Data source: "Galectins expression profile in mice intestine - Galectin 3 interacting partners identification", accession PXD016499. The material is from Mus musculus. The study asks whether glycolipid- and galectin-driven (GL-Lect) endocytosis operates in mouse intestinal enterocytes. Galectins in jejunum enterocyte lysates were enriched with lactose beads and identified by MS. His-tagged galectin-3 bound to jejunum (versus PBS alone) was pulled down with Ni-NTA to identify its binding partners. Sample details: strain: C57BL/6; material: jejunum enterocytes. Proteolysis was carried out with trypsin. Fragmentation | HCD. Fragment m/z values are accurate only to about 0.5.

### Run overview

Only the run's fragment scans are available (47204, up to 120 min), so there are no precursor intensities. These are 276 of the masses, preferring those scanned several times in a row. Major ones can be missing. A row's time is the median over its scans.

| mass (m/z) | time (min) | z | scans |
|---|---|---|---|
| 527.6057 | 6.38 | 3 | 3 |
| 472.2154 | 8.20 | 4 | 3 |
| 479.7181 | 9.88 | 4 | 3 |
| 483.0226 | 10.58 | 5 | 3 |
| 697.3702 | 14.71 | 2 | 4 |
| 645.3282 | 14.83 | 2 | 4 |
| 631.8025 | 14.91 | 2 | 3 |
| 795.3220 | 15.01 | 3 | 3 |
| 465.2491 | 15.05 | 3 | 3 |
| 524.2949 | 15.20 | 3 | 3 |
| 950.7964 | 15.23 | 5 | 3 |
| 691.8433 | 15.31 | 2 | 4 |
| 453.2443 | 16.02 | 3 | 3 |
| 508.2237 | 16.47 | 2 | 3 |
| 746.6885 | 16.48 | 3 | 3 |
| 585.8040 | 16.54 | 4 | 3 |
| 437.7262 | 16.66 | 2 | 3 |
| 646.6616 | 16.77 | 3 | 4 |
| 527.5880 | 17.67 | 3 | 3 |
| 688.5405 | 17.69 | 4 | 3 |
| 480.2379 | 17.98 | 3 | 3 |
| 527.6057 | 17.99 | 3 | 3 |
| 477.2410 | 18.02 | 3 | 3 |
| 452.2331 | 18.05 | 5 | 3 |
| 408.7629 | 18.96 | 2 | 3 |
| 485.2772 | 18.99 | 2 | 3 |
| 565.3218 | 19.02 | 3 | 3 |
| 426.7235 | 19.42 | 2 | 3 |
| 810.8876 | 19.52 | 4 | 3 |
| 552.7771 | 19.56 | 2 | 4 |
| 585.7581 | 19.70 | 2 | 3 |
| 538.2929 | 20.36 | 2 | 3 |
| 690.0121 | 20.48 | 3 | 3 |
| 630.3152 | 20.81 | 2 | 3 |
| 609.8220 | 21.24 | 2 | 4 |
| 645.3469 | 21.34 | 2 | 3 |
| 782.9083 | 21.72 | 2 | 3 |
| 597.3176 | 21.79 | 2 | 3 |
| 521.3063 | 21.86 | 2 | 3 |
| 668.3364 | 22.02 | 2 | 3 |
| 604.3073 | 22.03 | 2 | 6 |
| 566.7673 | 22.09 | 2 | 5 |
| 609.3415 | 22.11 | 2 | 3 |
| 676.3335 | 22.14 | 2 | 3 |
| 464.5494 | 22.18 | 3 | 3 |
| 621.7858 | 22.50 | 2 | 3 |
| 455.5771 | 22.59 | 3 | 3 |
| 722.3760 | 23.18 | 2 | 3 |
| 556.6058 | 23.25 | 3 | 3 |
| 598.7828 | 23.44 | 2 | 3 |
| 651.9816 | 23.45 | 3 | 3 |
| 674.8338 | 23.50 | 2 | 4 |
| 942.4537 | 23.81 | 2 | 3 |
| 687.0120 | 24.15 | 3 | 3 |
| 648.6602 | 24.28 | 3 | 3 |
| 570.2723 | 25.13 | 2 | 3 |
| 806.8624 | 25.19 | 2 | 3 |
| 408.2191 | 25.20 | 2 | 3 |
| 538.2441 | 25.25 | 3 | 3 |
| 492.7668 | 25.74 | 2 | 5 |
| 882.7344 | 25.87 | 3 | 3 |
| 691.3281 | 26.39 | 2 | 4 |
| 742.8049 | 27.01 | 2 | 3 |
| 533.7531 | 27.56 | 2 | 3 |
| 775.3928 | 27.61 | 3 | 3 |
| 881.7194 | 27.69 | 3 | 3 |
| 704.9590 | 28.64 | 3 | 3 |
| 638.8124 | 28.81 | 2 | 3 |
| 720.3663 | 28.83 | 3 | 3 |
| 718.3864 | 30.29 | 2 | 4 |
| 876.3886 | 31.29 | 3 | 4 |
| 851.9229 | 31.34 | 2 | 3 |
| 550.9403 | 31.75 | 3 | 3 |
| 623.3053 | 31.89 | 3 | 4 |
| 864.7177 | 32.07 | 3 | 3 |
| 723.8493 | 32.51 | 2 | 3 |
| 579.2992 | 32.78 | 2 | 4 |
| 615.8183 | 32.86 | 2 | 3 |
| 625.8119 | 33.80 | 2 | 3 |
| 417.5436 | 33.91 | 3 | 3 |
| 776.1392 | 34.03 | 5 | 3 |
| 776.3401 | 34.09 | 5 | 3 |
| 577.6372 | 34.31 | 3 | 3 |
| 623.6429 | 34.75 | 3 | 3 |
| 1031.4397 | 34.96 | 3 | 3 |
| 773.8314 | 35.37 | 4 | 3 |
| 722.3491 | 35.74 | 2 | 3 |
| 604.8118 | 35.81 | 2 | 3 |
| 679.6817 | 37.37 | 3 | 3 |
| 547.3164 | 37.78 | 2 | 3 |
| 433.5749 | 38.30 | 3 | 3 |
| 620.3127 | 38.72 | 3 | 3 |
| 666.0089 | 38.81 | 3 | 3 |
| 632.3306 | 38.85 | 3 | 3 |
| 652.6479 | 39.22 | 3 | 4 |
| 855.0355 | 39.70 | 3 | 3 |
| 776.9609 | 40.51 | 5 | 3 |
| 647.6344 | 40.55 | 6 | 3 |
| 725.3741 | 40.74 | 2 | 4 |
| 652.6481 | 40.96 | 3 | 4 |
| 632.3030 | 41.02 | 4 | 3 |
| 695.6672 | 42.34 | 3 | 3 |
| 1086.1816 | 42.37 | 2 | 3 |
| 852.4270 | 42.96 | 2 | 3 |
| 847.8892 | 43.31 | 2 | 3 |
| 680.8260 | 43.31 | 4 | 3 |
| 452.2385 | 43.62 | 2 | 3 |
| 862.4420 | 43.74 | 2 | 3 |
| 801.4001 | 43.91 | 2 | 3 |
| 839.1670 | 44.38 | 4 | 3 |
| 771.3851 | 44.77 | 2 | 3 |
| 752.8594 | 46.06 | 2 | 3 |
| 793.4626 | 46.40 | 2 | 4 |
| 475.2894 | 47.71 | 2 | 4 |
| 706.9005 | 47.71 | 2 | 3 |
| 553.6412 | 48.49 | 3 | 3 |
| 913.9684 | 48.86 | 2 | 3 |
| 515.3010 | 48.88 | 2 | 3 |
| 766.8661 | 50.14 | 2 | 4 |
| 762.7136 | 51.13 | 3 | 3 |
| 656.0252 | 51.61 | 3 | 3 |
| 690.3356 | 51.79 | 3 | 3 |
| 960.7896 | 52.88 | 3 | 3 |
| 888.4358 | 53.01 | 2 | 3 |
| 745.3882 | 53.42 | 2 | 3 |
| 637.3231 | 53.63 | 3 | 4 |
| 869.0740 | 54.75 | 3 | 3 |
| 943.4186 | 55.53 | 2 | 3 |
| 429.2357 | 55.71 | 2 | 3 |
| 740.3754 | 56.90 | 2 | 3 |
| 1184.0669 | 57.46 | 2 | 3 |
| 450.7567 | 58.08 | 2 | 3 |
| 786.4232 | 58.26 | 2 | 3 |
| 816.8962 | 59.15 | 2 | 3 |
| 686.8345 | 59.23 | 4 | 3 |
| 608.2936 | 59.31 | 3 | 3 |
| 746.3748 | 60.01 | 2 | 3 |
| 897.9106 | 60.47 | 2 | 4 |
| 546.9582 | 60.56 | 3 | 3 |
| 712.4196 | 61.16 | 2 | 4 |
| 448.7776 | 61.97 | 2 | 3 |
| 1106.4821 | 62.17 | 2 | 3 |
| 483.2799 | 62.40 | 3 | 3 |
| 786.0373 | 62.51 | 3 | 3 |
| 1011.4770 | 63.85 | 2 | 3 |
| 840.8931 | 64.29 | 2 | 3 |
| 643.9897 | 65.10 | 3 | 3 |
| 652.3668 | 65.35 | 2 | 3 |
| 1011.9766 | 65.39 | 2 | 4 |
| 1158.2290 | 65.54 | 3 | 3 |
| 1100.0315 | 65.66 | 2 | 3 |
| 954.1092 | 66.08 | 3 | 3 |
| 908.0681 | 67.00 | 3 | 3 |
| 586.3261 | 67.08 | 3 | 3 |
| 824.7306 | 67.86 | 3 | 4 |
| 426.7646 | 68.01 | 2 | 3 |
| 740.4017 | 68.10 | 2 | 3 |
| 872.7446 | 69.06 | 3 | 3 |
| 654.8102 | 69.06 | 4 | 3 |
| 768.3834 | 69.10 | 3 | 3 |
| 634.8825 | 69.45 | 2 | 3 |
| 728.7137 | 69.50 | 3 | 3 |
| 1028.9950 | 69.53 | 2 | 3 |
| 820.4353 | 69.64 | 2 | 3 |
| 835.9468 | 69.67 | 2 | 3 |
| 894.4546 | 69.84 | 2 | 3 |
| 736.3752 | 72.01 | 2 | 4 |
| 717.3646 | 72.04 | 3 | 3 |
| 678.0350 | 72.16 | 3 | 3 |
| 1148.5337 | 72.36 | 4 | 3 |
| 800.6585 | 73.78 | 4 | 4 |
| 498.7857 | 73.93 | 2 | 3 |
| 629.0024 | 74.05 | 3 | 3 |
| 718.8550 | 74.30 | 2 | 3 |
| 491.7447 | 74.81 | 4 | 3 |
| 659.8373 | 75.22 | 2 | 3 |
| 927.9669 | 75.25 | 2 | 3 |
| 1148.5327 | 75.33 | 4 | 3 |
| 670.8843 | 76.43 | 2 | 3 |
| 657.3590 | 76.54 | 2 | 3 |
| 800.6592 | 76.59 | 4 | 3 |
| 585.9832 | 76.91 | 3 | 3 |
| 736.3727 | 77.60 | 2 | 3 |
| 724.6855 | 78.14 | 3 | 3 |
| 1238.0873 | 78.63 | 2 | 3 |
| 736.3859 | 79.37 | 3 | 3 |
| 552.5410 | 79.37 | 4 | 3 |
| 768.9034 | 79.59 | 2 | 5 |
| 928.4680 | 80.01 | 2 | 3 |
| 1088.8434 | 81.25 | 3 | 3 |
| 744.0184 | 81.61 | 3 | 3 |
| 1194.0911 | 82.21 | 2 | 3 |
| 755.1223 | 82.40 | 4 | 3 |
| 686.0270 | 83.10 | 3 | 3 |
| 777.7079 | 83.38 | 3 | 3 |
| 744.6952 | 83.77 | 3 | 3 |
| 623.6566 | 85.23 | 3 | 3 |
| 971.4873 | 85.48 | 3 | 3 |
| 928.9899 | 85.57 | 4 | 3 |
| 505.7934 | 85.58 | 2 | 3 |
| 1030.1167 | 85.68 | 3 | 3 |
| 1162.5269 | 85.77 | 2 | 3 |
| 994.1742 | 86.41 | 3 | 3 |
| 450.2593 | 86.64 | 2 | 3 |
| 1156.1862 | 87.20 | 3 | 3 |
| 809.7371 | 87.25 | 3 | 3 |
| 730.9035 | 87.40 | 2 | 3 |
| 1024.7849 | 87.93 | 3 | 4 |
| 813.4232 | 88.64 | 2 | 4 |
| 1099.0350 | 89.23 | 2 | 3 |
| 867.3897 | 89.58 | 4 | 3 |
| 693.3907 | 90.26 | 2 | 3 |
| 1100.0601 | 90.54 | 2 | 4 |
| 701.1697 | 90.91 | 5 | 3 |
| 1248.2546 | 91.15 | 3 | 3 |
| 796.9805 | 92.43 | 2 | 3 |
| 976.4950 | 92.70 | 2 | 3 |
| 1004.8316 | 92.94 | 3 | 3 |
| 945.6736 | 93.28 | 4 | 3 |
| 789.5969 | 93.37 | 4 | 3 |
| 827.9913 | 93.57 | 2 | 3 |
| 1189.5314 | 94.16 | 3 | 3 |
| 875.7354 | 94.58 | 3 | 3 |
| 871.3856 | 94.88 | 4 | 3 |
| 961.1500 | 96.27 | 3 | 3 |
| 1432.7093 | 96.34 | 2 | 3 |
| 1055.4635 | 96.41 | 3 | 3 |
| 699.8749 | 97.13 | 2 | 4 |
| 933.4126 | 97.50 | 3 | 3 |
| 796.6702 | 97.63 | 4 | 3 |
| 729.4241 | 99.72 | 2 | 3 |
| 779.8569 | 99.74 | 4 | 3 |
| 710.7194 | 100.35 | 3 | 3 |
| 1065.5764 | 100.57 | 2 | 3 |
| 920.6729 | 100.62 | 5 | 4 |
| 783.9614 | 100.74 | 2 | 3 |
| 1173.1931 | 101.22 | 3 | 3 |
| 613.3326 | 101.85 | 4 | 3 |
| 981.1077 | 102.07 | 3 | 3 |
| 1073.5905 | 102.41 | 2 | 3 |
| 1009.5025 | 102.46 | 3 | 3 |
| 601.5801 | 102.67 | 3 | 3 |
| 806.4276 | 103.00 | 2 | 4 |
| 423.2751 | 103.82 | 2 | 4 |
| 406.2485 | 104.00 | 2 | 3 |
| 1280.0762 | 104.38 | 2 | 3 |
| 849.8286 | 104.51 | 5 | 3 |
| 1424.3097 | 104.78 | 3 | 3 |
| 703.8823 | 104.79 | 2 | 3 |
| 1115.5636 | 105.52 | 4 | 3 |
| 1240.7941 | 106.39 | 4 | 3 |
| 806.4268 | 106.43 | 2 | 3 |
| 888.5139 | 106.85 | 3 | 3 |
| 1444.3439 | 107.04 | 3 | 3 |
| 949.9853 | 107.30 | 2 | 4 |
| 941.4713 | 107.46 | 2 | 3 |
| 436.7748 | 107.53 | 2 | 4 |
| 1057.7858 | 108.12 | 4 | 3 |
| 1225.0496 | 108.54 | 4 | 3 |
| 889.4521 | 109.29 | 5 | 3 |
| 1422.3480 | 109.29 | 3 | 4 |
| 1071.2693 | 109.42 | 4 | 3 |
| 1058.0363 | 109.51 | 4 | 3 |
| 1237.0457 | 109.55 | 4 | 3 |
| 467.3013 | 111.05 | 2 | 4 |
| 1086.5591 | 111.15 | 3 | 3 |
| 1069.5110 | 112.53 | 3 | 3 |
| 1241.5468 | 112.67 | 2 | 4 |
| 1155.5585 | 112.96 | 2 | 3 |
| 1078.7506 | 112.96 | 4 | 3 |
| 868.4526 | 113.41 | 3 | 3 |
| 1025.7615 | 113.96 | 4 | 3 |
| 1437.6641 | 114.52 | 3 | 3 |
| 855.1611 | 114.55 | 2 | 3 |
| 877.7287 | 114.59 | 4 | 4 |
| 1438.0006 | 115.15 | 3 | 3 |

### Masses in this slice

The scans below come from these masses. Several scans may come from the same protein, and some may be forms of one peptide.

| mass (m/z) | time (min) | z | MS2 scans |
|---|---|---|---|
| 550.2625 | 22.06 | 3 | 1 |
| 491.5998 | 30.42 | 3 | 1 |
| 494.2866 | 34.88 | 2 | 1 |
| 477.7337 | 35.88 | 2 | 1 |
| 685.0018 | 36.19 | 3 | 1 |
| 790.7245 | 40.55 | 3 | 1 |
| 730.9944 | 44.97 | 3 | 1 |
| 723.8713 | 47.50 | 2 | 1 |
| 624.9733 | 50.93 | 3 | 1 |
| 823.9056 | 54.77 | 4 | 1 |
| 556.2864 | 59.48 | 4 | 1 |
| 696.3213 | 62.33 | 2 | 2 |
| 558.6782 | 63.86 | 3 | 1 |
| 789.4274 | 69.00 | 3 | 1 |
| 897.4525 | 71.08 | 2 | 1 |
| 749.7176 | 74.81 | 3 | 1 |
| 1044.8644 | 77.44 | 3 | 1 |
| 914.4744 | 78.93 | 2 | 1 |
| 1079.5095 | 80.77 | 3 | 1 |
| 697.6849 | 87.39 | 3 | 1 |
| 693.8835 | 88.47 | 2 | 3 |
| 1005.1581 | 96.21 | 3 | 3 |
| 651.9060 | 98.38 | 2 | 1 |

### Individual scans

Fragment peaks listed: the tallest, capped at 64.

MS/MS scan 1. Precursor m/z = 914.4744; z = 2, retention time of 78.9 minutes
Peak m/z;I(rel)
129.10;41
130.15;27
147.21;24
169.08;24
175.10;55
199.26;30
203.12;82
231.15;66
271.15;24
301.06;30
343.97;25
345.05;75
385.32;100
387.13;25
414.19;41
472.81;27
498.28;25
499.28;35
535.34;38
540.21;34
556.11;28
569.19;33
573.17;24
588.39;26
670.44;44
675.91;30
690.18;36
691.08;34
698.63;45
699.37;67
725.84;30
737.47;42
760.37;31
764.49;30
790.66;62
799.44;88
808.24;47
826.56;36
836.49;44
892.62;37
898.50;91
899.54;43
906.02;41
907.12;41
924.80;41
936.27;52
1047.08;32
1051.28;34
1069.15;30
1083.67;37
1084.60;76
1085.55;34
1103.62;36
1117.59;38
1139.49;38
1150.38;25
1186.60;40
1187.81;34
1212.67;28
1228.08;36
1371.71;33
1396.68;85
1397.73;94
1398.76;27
Peptide call: MVNSPNTWVEATLPLR
Probability: 99%
Competing matches: none close
Protein: Synaptotagmin-like protein 2 (Sytl2, Q99N50)
Explained peaks: 175.10 = y1; 203.12 = a2; 231.15 = b2; 271.15 = y2-NH3; 345.05 = b3; 385.32 = y3; 414.19 = b4-H2O; 498.28 = y4; 670.44 = y6; 799.44 = y7; 898.50 = y8; 899.54 = y8 M+1; 1084.60 = y9; 1085.55 = y9 M+1; 1212.67 = b11-NH3; 1396.68 = y12

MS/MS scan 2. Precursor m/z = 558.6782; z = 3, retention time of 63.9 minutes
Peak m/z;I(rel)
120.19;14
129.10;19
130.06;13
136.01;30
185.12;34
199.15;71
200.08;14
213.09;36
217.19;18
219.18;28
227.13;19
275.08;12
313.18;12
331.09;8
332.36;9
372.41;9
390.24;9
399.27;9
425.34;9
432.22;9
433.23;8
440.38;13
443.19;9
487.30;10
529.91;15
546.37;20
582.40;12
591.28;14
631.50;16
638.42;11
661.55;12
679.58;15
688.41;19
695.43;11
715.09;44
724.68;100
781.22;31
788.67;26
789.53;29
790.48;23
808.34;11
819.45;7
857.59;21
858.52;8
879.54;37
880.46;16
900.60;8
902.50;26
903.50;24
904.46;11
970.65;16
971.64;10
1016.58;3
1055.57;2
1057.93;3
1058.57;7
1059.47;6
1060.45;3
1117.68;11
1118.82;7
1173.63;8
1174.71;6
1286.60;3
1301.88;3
Peptide call: IIGDSAFLLILKDKK
Probability: 99%
Competing matches: none close
Protein: Alpha-mannosidase 2 (Man2a1, P27046)
Explained peaks: 120.19 = immonium F; 129.10 = y1-H2O; 199.15 = a2; 227.13 = b2; 275.08 = y2; 390.24 = y3; 399.27 = b4; 631.50 = y5; 638.42 = y11++; 724.68 = y13++; 781.22 = y14++; 857.59 = y7; 858.52 = y7 M+1; 970.65 = y8; 971.64 = y8 M+1; 1117.68 = y9; 1118.82 = y9 M+1

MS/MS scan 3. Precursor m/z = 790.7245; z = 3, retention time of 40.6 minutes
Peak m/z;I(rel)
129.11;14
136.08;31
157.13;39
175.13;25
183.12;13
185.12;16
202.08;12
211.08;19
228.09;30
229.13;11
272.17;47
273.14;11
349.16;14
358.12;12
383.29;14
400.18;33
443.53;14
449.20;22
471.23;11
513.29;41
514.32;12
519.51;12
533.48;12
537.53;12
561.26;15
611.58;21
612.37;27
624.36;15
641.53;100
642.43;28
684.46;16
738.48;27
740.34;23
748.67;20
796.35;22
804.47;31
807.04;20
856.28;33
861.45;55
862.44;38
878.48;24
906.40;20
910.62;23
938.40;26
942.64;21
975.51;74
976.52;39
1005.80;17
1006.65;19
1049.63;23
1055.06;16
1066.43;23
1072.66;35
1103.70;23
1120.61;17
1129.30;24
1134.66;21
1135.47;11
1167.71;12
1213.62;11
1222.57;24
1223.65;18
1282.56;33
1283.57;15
Peptide call: INNQNRYYTDLNGYQIQPR
Probability: 99%
Competing matches: none close
Protein: Alpha-mannosidase 2 (Man2a1, P27046)
Explained peaks: 136.08 = immonium Y; 157.13 = y1-H2O; 175.13 = y1; 211.08 = b2-NH3; 228.09 = b2; 272.17 = y2; 400.18 = y3; 513.29 = y4; 514.32 = y4 M+1; 624.36 = y5-NH3; 641.53 = y5 or b10++; 740.34 = b6; 804.47 = y6; 807.04 = y13-H2O++; 861.45 = y7; 862.44 = y7 M+1; 975.51 = y8; 976.52 = y8 M+1; 1066.43 = b8; 1129.30 = y18++; 1282.56 = b10; 1283.57 = b10 M+1

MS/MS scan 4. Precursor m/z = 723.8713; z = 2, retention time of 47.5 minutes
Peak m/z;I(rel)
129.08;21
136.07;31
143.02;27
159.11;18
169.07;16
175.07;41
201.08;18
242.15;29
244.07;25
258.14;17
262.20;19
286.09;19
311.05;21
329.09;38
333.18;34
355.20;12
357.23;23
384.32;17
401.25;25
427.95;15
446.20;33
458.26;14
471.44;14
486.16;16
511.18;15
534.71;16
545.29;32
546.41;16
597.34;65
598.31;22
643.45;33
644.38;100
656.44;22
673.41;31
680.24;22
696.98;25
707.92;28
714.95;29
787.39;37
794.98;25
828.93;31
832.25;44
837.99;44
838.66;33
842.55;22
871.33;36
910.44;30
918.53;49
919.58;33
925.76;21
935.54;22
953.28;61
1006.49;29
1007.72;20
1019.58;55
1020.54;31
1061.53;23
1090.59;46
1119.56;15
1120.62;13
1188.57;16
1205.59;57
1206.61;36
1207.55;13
Peptide call: AAVDATMNQVLASR
Probability: 99%
Competing matches: none close
Protein: a variant or close relative of Protein disulfide-isomerase A6 (Pdia6, Q922R8)
Explained peaks: 143.02 = b2; 175.07 = y1; 242.15 = b3; 244.07 = y2-H2O; 262.20 = y2; 333.18 = y3; 357.23 = b4; 446.20 = y4; 511.18 = b6-H2O; 545.29 = y5; 656.44 = y6-NH3; 673.41 = y6; 714.95 = precursor-H2O++; 787.39 = y7; 918.53 = y8; 919.58 = y8 M+1; 1019.58 = y9; 1020.54 = y9 M+1; 1090.59 = y10; 1188.57 = y11-NH3; 1205.59 = y11; 1206.61 = y11 M+1

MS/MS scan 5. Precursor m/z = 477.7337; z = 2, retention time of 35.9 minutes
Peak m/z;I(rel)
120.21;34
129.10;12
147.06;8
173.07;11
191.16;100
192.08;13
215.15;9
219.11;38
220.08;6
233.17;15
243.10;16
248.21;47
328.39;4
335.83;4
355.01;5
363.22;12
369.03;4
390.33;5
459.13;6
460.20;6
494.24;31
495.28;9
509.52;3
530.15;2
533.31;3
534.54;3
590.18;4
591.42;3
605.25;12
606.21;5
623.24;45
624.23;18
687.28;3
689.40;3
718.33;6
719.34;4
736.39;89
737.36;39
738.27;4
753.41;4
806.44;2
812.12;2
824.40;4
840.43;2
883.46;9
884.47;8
Peptide call: AFLEMDTK
Probability: 99%
Competing matches: none close
Protein: Alpha-mannosidase 2 (Man2a1, P27046)
Explained peaks: 120.21 = immonium F; 129.10 = y1-H2O; 147.06 = y1; 191.16 = a2; 219.11 = b2; 248.21 = y2; 363.22 = y3; 494.24 = y4; 495.28 = y4 M+1; 605.25 = y5-H2O; 623.24 = y5; 624.23 = y5 M+1; 689.40 = b6-H2O; 718.33 = y6-H2O; 736.39 = y6; 737.36 = y6 M+1; 883.46 = y7

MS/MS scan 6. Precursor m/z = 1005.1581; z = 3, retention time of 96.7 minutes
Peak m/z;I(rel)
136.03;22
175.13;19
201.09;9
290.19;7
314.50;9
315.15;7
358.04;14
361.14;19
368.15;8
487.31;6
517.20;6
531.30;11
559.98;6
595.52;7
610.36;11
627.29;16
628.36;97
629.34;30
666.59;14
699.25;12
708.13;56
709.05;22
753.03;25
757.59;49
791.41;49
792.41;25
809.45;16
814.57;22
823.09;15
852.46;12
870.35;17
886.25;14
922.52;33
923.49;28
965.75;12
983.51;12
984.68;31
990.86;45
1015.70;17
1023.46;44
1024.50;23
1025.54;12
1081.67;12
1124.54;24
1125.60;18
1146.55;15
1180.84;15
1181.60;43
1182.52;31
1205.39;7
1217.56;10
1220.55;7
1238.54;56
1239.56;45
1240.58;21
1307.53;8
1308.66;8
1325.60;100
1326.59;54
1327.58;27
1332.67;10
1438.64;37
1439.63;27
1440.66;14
Peptide call: unassigned

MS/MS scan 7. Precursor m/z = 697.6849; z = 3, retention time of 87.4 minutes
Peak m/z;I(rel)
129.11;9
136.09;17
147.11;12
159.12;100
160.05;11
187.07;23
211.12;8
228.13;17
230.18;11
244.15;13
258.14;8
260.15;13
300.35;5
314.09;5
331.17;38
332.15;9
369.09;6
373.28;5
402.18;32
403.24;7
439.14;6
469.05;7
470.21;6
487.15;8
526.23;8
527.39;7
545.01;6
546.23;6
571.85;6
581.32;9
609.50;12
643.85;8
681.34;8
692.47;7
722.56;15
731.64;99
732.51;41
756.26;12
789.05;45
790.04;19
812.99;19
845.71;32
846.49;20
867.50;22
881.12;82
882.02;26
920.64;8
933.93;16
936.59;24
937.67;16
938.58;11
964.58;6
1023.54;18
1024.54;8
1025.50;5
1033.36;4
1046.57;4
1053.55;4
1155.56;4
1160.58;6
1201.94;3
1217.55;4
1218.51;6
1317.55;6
Peptide call: SGWAIDPFGHSPTMAYLLK
Probability: 99%
Competing matches: none close
Protein: Alpha-mannosidase 2 (Man2a1, P27046)
Explained peaks: 129.11 = y1-H2O; 136.09 = immonium Y; 147.11 = y1; 159.12 = immonium W; 187.07 = y3++; 258.14 = b5++; 260.15 = y2; 331.17 = b3; 373.28 = y3; 402.18 = b4; 403.24 = b4 M+1; 571.85 = y10-H2O++; 609.50 = y11++; 722.56 = y13-H2O++; 731.64 = y13++; 789.05 = y14++; 845.71 = y15++; 881.12 = y16++; 936.59 = y8; 937.67 = y8 M+1; 1023.54 = y9; 1024.54 = y9 M+1; 1155.56 = b11; 1160.58 = y10; 1217.55 = y11

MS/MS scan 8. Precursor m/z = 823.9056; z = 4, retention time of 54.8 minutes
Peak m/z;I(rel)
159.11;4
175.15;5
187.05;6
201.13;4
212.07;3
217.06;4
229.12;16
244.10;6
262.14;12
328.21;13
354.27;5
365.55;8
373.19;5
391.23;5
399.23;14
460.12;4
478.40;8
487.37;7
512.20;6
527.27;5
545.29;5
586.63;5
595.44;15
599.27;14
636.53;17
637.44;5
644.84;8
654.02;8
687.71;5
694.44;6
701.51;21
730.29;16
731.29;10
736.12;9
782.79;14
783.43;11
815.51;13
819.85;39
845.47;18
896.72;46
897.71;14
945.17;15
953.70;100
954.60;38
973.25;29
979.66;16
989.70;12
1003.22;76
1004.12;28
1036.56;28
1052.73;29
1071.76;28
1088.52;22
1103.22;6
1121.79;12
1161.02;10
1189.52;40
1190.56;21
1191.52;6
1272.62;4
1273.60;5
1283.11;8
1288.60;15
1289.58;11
Peptide call: GEGELVRPLSPHEYINNVVTDQDMSLHSR
Probability: 99%
Competing matches: none close
Protein: Myosin XVB (Myo15b, I7HPW8)
Explained peaks: 159.11 = a2; 175.15 = y1; 187.05 = b2; 244.10 = b3; 262.14 = y2; 373.19 = b4; 399.23 = y3; 487.37 = y8++; 512.20 = y4; 595.44 = y10++; 599.27 = y5; 644.84 = y11++; 694.44 = y12++; 701.51 = b13++; 730.29 = y6; 736.12 = b20+++; 782.79 = b14++; 845.47 = y7; 896.72 = b16++; 953.70 = b17++; 1003.22 = b18++; 1036.56 = y27+++; 1052.73 = b19++; 1088.52 = y9; 1103.22 = b20++; 1161.02 = b21++; 1189.52 = y10; 1190.56 = y10 M+1; 1272.62 = b12; 1288.60 = y11; 1289.58 = y11 M+1

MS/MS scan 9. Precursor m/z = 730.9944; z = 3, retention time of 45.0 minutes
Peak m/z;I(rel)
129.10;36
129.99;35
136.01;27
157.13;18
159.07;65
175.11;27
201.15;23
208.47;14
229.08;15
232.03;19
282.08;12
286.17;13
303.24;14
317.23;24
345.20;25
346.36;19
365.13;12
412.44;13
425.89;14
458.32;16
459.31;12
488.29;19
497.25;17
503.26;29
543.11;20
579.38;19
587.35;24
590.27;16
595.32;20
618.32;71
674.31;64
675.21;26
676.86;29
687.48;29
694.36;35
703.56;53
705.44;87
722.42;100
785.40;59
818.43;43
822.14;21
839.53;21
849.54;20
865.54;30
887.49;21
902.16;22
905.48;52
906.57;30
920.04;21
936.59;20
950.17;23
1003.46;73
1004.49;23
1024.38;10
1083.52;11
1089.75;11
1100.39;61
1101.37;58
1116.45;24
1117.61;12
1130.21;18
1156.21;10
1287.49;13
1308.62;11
Peptide call: GEYRDYSNDWSLSDTVQR
Probability: 99%
Competing matches: none close
Protein: Spermatogenesis-defective protein 39 homolog (Vipas39, Q8BGQ1)
Explained peaks: 136.01 = immonium Y; 157.13 = y1-H2O; 159.07 = immonium W; 175.11 = y1; 286.17 = y2-NH3; 303.24 = y2; 488.29 = b4-H2O; 503.26 = y4; 618.32 = y5; 687.48 = b11++; 705.44 = y6; 818.43 = y7; 887.49 = y8-H2O; 905.48 = y8; 906.57 = y8 M+1; 1003.46 = y16++; 1100.39 = b9

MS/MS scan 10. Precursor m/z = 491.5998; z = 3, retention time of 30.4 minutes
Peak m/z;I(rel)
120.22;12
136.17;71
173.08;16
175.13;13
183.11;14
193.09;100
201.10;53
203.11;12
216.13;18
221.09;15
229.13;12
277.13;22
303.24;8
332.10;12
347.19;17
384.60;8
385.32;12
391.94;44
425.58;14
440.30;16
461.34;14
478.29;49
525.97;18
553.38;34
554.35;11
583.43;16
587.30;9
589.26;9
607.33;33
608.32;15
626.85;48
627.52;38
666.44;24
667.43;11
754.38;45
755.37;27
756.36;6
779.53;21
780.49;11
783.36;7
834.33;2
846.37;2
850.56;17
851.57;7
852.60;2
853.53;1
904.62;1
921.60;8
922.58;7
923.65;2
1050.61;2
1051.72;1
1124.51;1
Peptide call: GYSDEAALILHRK
Probability: 99%
Competing matches: none close
Protein: Alpha-mannosidase 2 (Man2a1, P27046)
Explained peaks: 136.17 = immonium Y; 193.09 = a2; 203.11 = b2-H2O; 221.09 = b2; 303.24 = y2; 440.30 = y3; 461.34 = y8++; 525.97 = y9++; 553.38 = y4; 554.35 = y4 M+1; 583.43 = y10++; 626.85 = y11++; 666.44 = y5; 667.43 = y5 M+1; 779.53 = y6; 780.49 = y6 M+1; 850.56 = y7; 851.57 = y7 M+1; 921.60 = y8; 1050.61 = y9; 1051.72 = y9 M+1

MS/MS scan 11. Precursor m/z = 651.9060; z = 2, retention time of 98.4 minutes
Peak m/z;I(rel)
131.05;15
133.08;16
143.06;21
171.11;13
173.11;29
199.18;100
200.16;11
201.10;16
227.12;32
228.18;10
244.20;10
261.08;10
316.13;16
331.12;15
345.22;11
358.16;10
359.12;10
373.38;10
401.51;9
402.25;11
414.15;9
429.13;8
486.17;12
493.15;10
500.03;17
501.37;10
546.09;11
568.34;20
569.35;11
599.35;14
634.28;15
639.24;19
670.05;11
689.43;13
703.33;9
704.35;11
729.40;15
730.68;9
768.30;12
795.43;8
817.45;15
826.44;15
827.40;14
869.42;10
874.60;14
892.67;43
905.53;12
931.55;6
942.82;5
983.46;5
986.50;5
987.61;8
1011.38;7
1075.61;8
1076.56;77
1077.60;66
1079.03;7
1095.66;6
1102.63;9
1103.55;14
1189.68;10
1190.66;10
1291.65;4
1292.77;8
Peptide call: IIGDSAFLLILK
Probability: 99%
Competing matches: none close
Protein: Alpha-mannosidase 2 (Man2a1, P27046)
Explained peaks: 199.18 = a2; 227.12 = b2; 486.17 = b5; 599.35 = y5; 704.35 = b7; 729.40 = y6-NH3; 817.45 = y7; 1076.56 = y10; 1077.60 = y10 M+1; 1189.68 = y11

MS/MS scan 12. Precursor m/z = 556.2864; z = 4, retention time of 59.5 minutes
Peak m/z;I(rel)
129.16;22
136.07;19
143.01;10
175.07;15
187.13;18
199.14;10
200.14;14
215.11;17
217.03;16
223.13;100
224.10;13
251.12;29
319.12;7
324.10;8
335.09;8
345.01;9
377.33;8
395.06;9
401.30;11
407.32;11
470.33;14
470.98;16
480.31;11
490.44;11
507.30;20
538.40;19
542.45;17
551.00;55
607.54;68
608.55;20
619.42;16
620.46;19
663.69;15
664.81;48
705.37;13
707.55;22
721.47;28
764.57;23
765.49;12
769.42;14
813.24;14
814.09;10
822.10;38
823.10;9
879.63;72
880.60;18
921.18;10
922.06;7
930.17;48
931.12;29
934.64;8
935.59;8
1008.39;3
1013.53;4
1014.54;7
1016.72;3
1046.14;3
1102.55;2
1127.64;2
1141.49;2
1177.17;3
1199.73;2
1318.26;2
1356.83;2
Peptide call: SYITDDNSLLSFHRGDLIR
Probability: 99%
Competing matches: none close
Protein: Myosin XVB (Myo15b, I7HPW8)
Explained peaks: 136.07 = immonium Y; 175.07 = y1; 223.13 = a2; 251.12 = b2; 401.30 = y3; 507.30 = y8++; 551.00 = y9++; 607.54 = y10++; 620.46 = y16+++; 663.69 = y11++; 707.55 = y12++; 764.57 = y13++; 822.10 = y14++; 879.63 = y15++; 921.18 = y16-H2O++; 930.17 = y16++; 1013.53 = y8; 1356.83 = b12

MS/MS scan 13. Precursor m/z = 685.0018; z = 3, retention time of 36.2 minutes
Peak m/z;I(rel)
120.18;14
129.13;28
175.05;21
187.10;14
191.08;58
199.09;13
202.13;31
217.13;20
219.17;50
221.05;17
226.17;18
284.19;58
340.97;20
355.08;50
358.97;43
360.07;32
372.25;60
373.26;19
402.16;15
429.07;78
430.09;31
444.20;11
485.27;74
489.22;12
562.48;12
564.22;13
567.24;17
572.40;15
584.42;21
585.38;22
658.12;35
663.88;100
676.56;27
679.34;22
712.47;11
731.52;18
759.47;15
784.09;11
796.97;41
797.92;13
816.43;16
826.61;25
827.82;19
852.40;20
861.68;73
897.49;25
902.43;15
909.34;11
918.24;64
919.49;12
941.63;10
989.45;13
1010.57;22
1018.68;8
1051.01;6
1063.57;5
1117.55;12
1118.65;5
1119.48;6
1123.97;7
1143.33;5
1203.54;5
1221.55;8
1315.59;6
Peptide call: AFLEMDTKQSSQDSLPQK
Probability: 99%
Competing matches: none close
Protein: Alpha-mannosidase 2 (Man2a1, P27046)
Explained peaks: 120.18 = immonium F; 129.13 = y1-H2O; 191.08 = a2; 219.17 = b2; 372.25 = y3; 373.26 = y3 M+1; 485.27 = y4; 564.22 = a5; 567.24 = b10-H2O++; 572.40 = y5; 731.52 = y13++; 796.97 = y14++; 852.40 = y15-H2O++; 861.68 = y15++; 902.43 = y8; 918.24 = y16++; 989.45 = y9; 1117.55 = y10; 1118.65 = y10 M+1

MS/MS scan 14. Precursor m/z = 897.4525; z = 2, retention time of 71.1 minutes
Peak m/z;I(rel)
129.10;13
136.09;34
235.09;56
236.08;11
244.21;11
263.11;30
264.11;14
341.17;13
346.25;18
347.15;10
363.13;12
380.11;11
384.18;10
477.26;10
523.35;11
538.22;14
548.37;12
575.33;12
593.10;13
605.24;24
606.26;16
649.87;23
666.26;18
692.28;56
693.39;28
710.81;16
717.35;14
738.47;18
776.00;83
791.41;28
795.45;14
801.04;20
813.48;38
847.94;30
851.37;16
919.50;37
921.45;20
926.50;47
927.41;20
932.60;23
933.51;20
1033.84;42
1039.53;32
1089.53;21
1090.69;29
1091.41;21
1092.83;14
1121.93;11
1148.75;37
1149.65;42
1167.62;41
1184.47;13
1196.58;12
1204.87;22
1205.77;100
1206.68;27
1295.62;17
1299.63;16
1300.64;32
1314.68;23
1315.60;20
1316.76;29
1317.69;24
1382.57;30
Peptide call: WGPASQQILFQAYER
Probability: 99%
Competing matches: none close
Protein: Hepatocyte nuclear factor 1-alpha (Hnf1a, P22361)
Explained peaks: 136.09 = immonium Y; 244.21 = b2; 341.17 = b3; 384.18 = a4; 538.22 = y4; 666.26 = y5; 692.28 = y11++; 776.00 = y13++; 795.45 = y6-H2O or y14-H2O++; 813.48 = y6; 851.37 = b8-NH3; 926.50 = y7; 927.41 = y7 M+1; 1039.53 = y8; 1167.62 = y9; 1295.62 = y10; 1382.57 = y11

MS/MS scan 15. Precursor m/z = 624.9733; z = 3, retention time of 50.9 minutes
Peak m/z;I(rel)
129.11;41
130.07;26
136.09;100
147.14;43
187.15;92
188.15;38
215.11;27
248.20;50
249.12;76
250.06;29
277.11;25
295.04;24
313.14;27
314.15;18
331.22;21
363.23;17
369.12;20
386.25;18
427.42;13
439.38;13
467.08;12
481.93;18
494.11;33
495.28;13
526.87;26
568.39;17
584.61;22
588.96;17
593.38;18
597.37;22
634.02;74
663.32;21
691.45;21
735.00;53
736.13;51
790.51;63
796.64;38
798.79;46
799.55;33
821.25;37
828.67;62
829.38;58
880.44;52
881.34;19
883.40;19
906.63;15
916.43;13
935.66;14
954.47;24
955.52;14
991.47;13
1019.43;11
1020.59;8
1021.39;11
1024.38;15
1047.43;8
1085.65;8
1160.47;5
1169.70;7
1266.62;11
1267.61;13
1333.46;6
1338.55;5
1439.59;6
Relative to scan 5, this peptide measures about 918.45 Da heavier. The peaks in common include that scan's y1, y2, y3, y4 and y7.
Peptide call: LYQSDPSKAFLEMDTK
Probability: 99%
Competing matches: none close
Protein: Alpha-mannosidase 2 (Man2a1, P27046)
Explained peaks: 129.11 = y1-H2O; 136.09 = immonium Y; 147.14 = y1; 248.20 = y2; 249.12 = a2; 277.11 = b2; 363.23 = y3; 494.11 = y4; 495.28 = y4 M+1; 634.02 = y11++; 691.45 = y12++; 735.00 = y13++; 798.79 = y14++; 880.44 = y15++; 883.40 = y7; 954.47 = y8; 955.52 = y8 M+1; 1169.70 = y10; 1266.62 = y11

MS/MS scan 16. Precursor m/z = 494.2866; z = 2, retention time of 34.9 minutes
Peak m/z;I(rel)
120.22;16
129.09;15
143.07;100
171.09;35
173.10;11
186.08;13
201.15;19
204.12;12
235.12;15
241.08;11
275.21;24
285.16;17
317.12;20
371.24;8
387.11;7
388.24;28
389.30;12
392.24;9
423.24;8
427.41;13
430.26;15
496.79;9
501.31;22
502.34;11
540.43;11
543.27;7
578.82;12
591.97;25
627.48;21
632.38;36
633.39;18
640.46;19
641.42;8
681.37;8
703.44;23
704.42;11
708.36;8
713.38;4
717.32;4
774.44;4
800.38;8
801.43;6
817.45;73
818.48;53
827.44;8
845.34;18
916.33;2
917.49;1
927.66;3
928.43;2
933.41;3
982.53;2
Peptide call: AVNAMILAGK
Probability: 99%
Competing matches: none close
Protein: BAR/IMD domain-containing adapter protein 2-like 1 (Baiap2l1, Q9DBJ3)
Explained peaks: 129.09 = y1-H2O; 143.07 = a2; 171.09 = b2; 186.08 = y2-H2O; 204.12 = y2; 275.21 = y3; 285.16 = b3; 371.24 = y4-NH3; 388.24 = y4; 501.31 = y5; 632.38 = y6; 633.39 = y6 M+1; 703.44 = y7; 704.42 = y7 M+1; 713.38 = b7; 800.38 = y8-NH3; 817.45 = y8

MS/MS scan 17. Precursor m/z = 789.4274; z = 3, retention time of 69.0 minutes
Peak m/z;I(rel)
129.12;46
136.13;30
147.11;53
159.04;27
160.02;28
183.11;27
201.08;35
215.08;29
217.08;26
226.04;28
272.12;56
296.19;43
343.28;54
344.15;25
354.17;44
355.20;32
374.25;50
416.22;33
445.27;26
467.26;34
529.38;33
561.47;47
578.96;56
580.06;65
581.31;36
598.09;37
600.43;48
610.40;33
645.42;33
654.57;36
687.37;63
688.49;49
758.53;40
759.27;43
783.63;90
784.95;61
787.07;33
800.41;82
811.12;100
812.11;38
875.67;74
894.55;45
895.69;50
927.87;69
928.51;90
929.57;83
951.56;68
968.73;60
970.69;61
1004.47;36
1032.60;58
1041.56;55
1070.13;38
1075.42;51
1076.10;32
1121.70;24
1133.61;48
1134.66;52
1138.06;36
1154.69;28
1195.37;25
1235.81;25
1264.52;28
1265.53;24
Peptide call: QSSQDSLPQKIIIQLSAQEPR
Probability: 99%
Competing matches: none close
Protein: Alpha-mannosidase 2 (Man2a1, P27046)
Explained peaks: 272.12 = y2; 529.38 = y4; 578.96 = y15+++; 600.43 = y5; 687.37 = y6; 783.63 = precursor-H2O+++; 800.41 = y7; 811.12 = y14++; 928.51 = y8; 968.73 = y17++; 1032.60 = y18++; 1041.56 = y9; 1076.10 = y19++; 1154.69 = y10

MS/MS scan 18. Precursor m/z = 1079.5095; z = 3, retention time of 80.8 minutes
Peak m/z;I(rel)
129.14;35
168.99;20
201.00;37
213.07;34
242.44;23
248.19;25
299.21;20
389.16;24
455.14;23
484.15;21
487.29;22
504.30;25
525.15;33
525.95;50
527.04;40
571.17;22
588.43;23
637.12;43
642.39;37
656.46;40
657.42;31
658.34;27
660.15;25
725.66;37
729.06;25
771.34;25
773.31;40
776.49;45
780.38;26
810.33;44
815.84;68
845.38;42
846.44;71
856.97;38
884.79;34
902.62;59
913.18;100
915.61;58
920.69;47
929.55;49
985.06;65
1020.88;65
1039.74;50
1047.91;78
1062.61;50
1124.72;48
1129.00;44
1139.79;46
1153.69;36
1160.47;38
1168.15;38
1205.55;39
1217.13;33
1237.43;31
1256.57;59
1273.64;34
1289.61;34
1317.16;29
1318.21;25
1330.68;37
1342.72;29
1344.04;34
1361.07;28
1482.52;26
Peptide call: not identified

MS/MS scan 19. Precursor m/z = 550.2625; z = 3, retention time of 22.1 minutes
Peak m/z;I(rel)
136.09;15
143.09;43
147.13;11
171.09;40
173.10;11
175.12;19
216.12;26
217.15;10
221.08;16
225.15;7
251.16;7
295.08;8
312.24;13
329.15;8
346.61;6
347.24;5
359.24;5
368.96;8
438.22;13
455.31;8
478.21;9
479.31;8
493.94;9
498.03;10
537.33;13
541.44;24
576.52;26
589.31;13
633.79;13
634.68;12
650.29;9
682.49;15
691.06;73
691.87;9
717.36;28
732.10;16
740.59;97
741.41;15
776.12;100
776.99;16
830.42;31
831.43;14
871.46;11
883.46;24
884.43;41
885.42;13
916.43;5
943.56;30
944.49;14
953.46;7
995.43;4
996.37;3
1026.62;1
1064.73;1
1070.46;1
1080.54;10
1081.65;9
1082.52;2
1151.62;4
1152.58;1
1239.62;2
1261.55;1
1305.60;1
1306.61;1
Peptide call: DGWLYGEHDTTKAR
Probability: 90%
Competing matches: none close
Protein: BAR/IMD domain-containing adapter protein 2-like 1 (Baiap2l1, Q9DBJ3)
Explained peaks: 136.09 = immonium Y; 173.10 = b2; 175.12 = y1; 359.24 = b3; 537.33 = b9++; 576.52 = y5; 589.31 = y10++; 691.06 = y6; 691.87 = y6 M+1

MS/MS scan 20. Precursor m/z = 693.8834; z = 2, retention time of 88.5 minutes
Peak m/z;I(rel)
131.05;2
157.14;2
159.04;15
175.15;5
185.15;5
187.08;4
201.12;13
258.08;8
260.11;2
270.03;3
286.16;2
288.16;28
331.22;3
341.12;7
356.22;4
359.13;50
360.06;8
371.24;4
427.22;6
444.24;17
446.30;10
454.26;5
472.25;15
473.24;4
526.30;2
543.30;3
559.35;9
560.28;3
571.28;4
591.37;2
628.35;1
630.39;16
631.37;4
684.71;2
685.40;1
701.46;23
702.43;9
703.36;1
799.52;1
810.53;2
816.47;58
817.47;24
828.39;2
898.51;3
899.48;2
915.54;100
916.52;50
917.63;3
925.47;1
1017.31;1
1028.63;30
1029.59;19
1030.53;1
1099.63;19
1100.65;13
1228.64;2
Peptide call: TGEAIVDAALSALR
Probability: 99%
Competing matches: none close
Protein: Protein disulfide-isomerase A6 (Pdia6, Q922R8)
Explained peaks: 131.05 = a2; 157.14 = y1-H2O; 159.04 = b2; 175.15 = y1; 260.11 = a3; 270.03 = b3-H2O; 288.16 = b3 or y2; 331.22 = a4; 341.12 = b4-H2O; 359.13 = b4; 360.06 = b4 M+1; 444.24 = a5; 446.30 = y4; 454.26 = b5-H2O; 472.25 = b5; 473.24 = b5 M+1; 543.30 = a6; 559.35 = y5; 560.28 = y5 M+1; 571.28 = b6; 630.39 = y6; 631.37 = y6 M+1; 701.46 = y7; 702.43 = y7 M+1; 816.47 = y8; 817.47 = y8 M+1; 828.39 = b9; 898.51 = y9-NH3; 899.48 = y9-NH3 M+1; 915.54 = y9; 916.52 = y9 M+1; 1028.63 = y10; 1029.59 = y10 M+1; 1099.63 = y11; 1100.65 = y11 M+1

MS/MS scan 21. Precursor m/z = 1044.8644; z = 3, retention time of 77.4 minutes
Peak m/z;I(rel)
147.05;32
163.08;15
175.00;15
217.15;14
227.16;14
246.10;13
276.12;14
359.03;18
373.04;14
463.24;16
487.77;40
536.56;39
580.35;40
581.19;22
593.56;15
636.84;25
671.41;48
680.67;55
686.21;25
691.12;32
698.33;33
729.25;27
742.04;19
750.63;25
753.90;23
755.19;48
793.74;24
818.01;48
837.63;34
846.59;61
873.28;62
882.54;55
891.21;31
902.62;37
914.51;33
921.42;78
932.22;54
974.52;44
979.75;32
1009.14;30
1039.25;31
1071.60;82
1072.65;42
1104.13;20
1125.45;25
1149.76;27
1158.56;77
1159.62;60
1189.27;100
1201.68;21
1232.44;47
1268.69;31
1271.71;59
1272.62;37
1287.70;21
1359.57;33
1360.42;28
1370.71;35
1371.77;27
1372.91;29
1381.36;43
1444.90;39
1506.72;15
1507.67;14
Peptide call: SGEGMGIRLDNASAFQGAVISPHYDSLLVK
Probability: 99%
Competing matches: none close
Protein: Pyruvate carboxylase, mitochondrial (Pc, Q05920)
Explained peaks: 147.05 = y1; 246.10 = y2 or a3; 487.77 = y8++; 636.84 = y11++; 686.21 = y12++; 753.90 = b15++; 818.01 = b16++; 837.63 = y7 or b17-H2O++; 846.59 = b17++; 891.21 = y25+++; 974.52 = y8; 1039.25 = precursor-H2O+++; 1071.60 = y9; 1072.65 = y9 M+1; 1158.56 = y10; 1159.62 = y10 M+1; 1201.68 = b12; 1271.71 = y11; 1272.62 = y11 M+1; 1287.70 = b25++; 1359.57 = b14; 1360.42 = b14 M+1; 1370.71 = y12; 1371.77 = y12 M+1; 1506.72 = b15; 1507.67 = b15 M+1

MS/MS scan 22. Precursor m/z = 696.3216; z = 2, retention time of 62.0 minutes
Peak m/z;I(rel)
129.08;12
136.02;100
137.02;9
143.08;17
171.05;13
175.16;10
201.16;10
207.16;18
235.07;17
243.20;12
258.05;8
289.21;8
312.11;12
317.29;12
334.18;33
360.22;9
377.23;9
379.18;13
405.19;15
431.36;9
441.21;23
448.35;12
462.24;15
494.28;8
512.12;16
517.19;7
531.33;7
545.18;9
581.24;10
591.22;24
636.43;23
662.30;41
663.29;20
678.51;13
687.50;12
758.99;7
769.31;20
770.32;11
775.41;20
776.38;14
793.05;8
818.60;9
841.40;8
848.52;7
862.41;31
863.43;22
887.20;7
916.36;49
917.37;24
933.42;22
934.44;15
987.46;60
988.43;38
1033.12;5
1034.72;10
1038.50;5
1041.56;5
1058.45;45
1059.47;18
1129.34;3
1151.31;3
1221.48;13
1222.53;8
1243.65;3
Peptide call: GLYAAFDCTATMK
Probability: 90%
Competing matches: none close
Protein: Pyruvate carboxylase, mitochondrial (Pc, Q05920)
Explained peaks: 129.08 = y1-H2O; 136.02 = immonium Y; 143.08 = a2; 171.05 = b2; 334.18 = b3; 377.23 = a4; 379.18 = y3; 405.19 = b4; 494.28 = y9++; 687.50 = precursor-H2O++; 769.31 = y7; 770.32 = y7 M+1; 841.40 = b8; 916.36 = y8; 917.37 = y8 M+1; 987.46 = y9; 988.43 = y9 M+1; 1041.56 = y10-NH3; 1058.45 = y10; 1059.47 = y10 M+1; 1221.48 = y11; 1222.53 = y11 M+1

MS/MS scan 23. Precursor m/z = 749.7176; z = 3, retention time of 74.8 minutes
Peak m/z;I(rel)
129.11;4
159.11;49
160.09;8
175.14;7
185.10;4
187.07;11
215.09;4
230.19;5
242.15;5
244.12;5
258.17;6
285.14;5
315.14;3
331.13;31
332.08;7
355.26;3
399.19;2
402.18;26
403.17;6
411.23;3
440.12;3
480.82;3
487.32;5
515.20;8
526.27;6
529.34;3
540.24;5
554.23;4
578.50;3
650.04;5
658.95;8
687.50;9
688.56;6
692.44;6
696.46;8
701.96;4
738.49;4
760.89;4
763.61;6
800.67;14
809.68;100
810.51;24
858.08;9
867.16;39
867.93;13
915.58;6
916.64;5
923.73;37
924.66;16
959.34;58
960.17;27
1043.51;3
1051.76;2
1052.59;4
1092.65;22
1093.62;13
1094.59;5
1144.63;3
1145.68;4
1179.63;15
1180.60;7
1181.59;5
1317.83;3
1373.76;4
Compared with scan 7, this peptide measures about 156.10 Da heavier. Shared peaks include that scan's b3 and b4. Moved by the same mass, divided by the ion's charge: that scan's y3 to 529.34 (y4 here), y8 to 1092.65 (y9 here), y9 to 1179.63 (y10 here), y11 to 1373.76 (y12 here), y11++ to 687.50 (y12++ here).
Peptide call: SGWAIDPFGHSPTMAYLLKR
Probability: 99%
Competing matches: none close
Protein: Alpha-mannosidase 2 (Man2a1, P27046)
Explained peaks: 159.11 = immonium W; 175.14 = y1; 331.13 = b3; 402.18 = b4; 403.17 = b4 M+1; 515.20 = b5; 529.34 = y4; 658.95 = y11++; 687.50 = y12++; 692.44 = y5; 760.89 = y13++; 763.61 = y6; 800.67 = y14-H2O++; 809.68 = y14++; 858.08 = y15-H2O++; 867.16 = y15++; 923.73 = y16++; 959.34 = y17++; 1092.65 = y9; 1093.62 = y9 M+1; 1179.63 = y10; 1180.60 = y10 M+1; 1373.76 = y12

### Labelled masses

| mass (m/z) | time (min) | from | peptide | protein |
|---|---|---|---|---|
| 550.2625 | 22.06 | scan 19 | DGWLYGEHDTTKAR | Baiap2l1 |
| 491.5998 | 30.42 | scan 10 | GYSDEAALILHRK | Man2a1 |
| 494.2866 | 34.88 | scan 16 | AVNAMILAGK | Baiap2l1 |
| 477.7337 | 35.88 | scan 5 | AFLEMDTK | Man2a1 |
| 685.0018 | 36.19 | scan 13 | AFLEMDTKQSSQDSLPQK | Man2a1 |
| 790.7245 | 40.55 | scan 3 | INNQNRYYTDLNGYQIQPR | Man2a1 |
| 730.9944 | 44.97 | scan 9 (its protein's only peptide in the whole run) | GEYRDYSNDWSLSDTVQR | Vipas39 (rests on one peptide) |
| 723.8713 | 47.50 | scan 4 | AAVDATMNQVLASR | a variant or close relative of Pdia6 |
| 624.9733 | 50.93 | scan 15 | LYQSDPSKAFLEMDTK | Man2a1 |
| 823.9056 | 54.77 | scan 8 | GEGELVRPLSPHEYINNVVTDQDMSLHSR | Myo15b |
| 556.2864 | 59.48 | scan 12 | SYITDDNSLLSFHRGDLIR | Myo15b |
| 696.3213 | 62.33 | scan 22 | GLYAAFDCTATMK | Pc |
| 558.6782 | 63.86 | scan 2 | IIGDSAFLLILKDKK | Man2a1 |
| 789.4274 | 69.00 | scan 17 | QSSQDSLPQKIIIQLSAQEPR | Man2a1 |
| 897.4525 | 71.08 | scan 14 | WGPASQQILFQAYER | Hnf1a |
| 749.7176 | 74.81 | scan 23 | SGWAIDPFGHSPTMAYLLKR | Man2a1 |
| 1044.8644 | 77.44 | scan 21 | SGEGMGIRLDNASAFQGAVISPHYDSLLVK | Pc |
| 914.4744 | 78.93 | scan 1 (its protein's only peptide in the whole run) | MVNSPNTWVEATLPLR | Sytl2 (rests on one peptide) |
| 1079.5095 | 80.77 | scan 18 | not assigned | - |
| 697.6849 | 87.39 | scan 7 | SGWAIDPFGHSPTMAYLLK | Man2a1 |
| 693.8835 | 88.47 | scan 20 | TGEAIVDAALSALR | Pdia6 |
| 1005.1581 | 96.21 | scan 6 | not assigned | - |
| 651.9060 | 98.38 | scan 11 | IIGDSAFLLILK | Man2a1 |

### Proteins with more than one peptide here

- Scans 2, 3, 5, 7, 10, 11, 13, 15, 17 and 23: 10 peptides of Alpha-mannosidase 2 (Man2a1, P27046). These scans cover residues 283-302, 597-648, 887-905 and 1065-1077 of its 1150 residues.
- Scans 4 and 20: 2 peptides of Protein disulfide-isomerase A6 (Pdia6, Q922R8) or of its close relatives.
- Scans 8 and 12: 2 peptides of Myosin XVB (Myo15b, I7HPW8). These scans cover residues 2439-2457 and 2784-2812 of its 3033 residues.
- Scans 16 and 19: 2 peptides of BAR/IMD domain-containing adapter protein 2-like 1 (Baiap2l1, Q9DBJ3). These scans cover residues 40-49 and 377-390 of its 514 residues.
- Scans 21 and 22: 2 peptides of Pyruvate carboxylase, mitochondrial (Pc, Q05920). These scans cover residues 399-428 and 843-855 of its 1178 residues.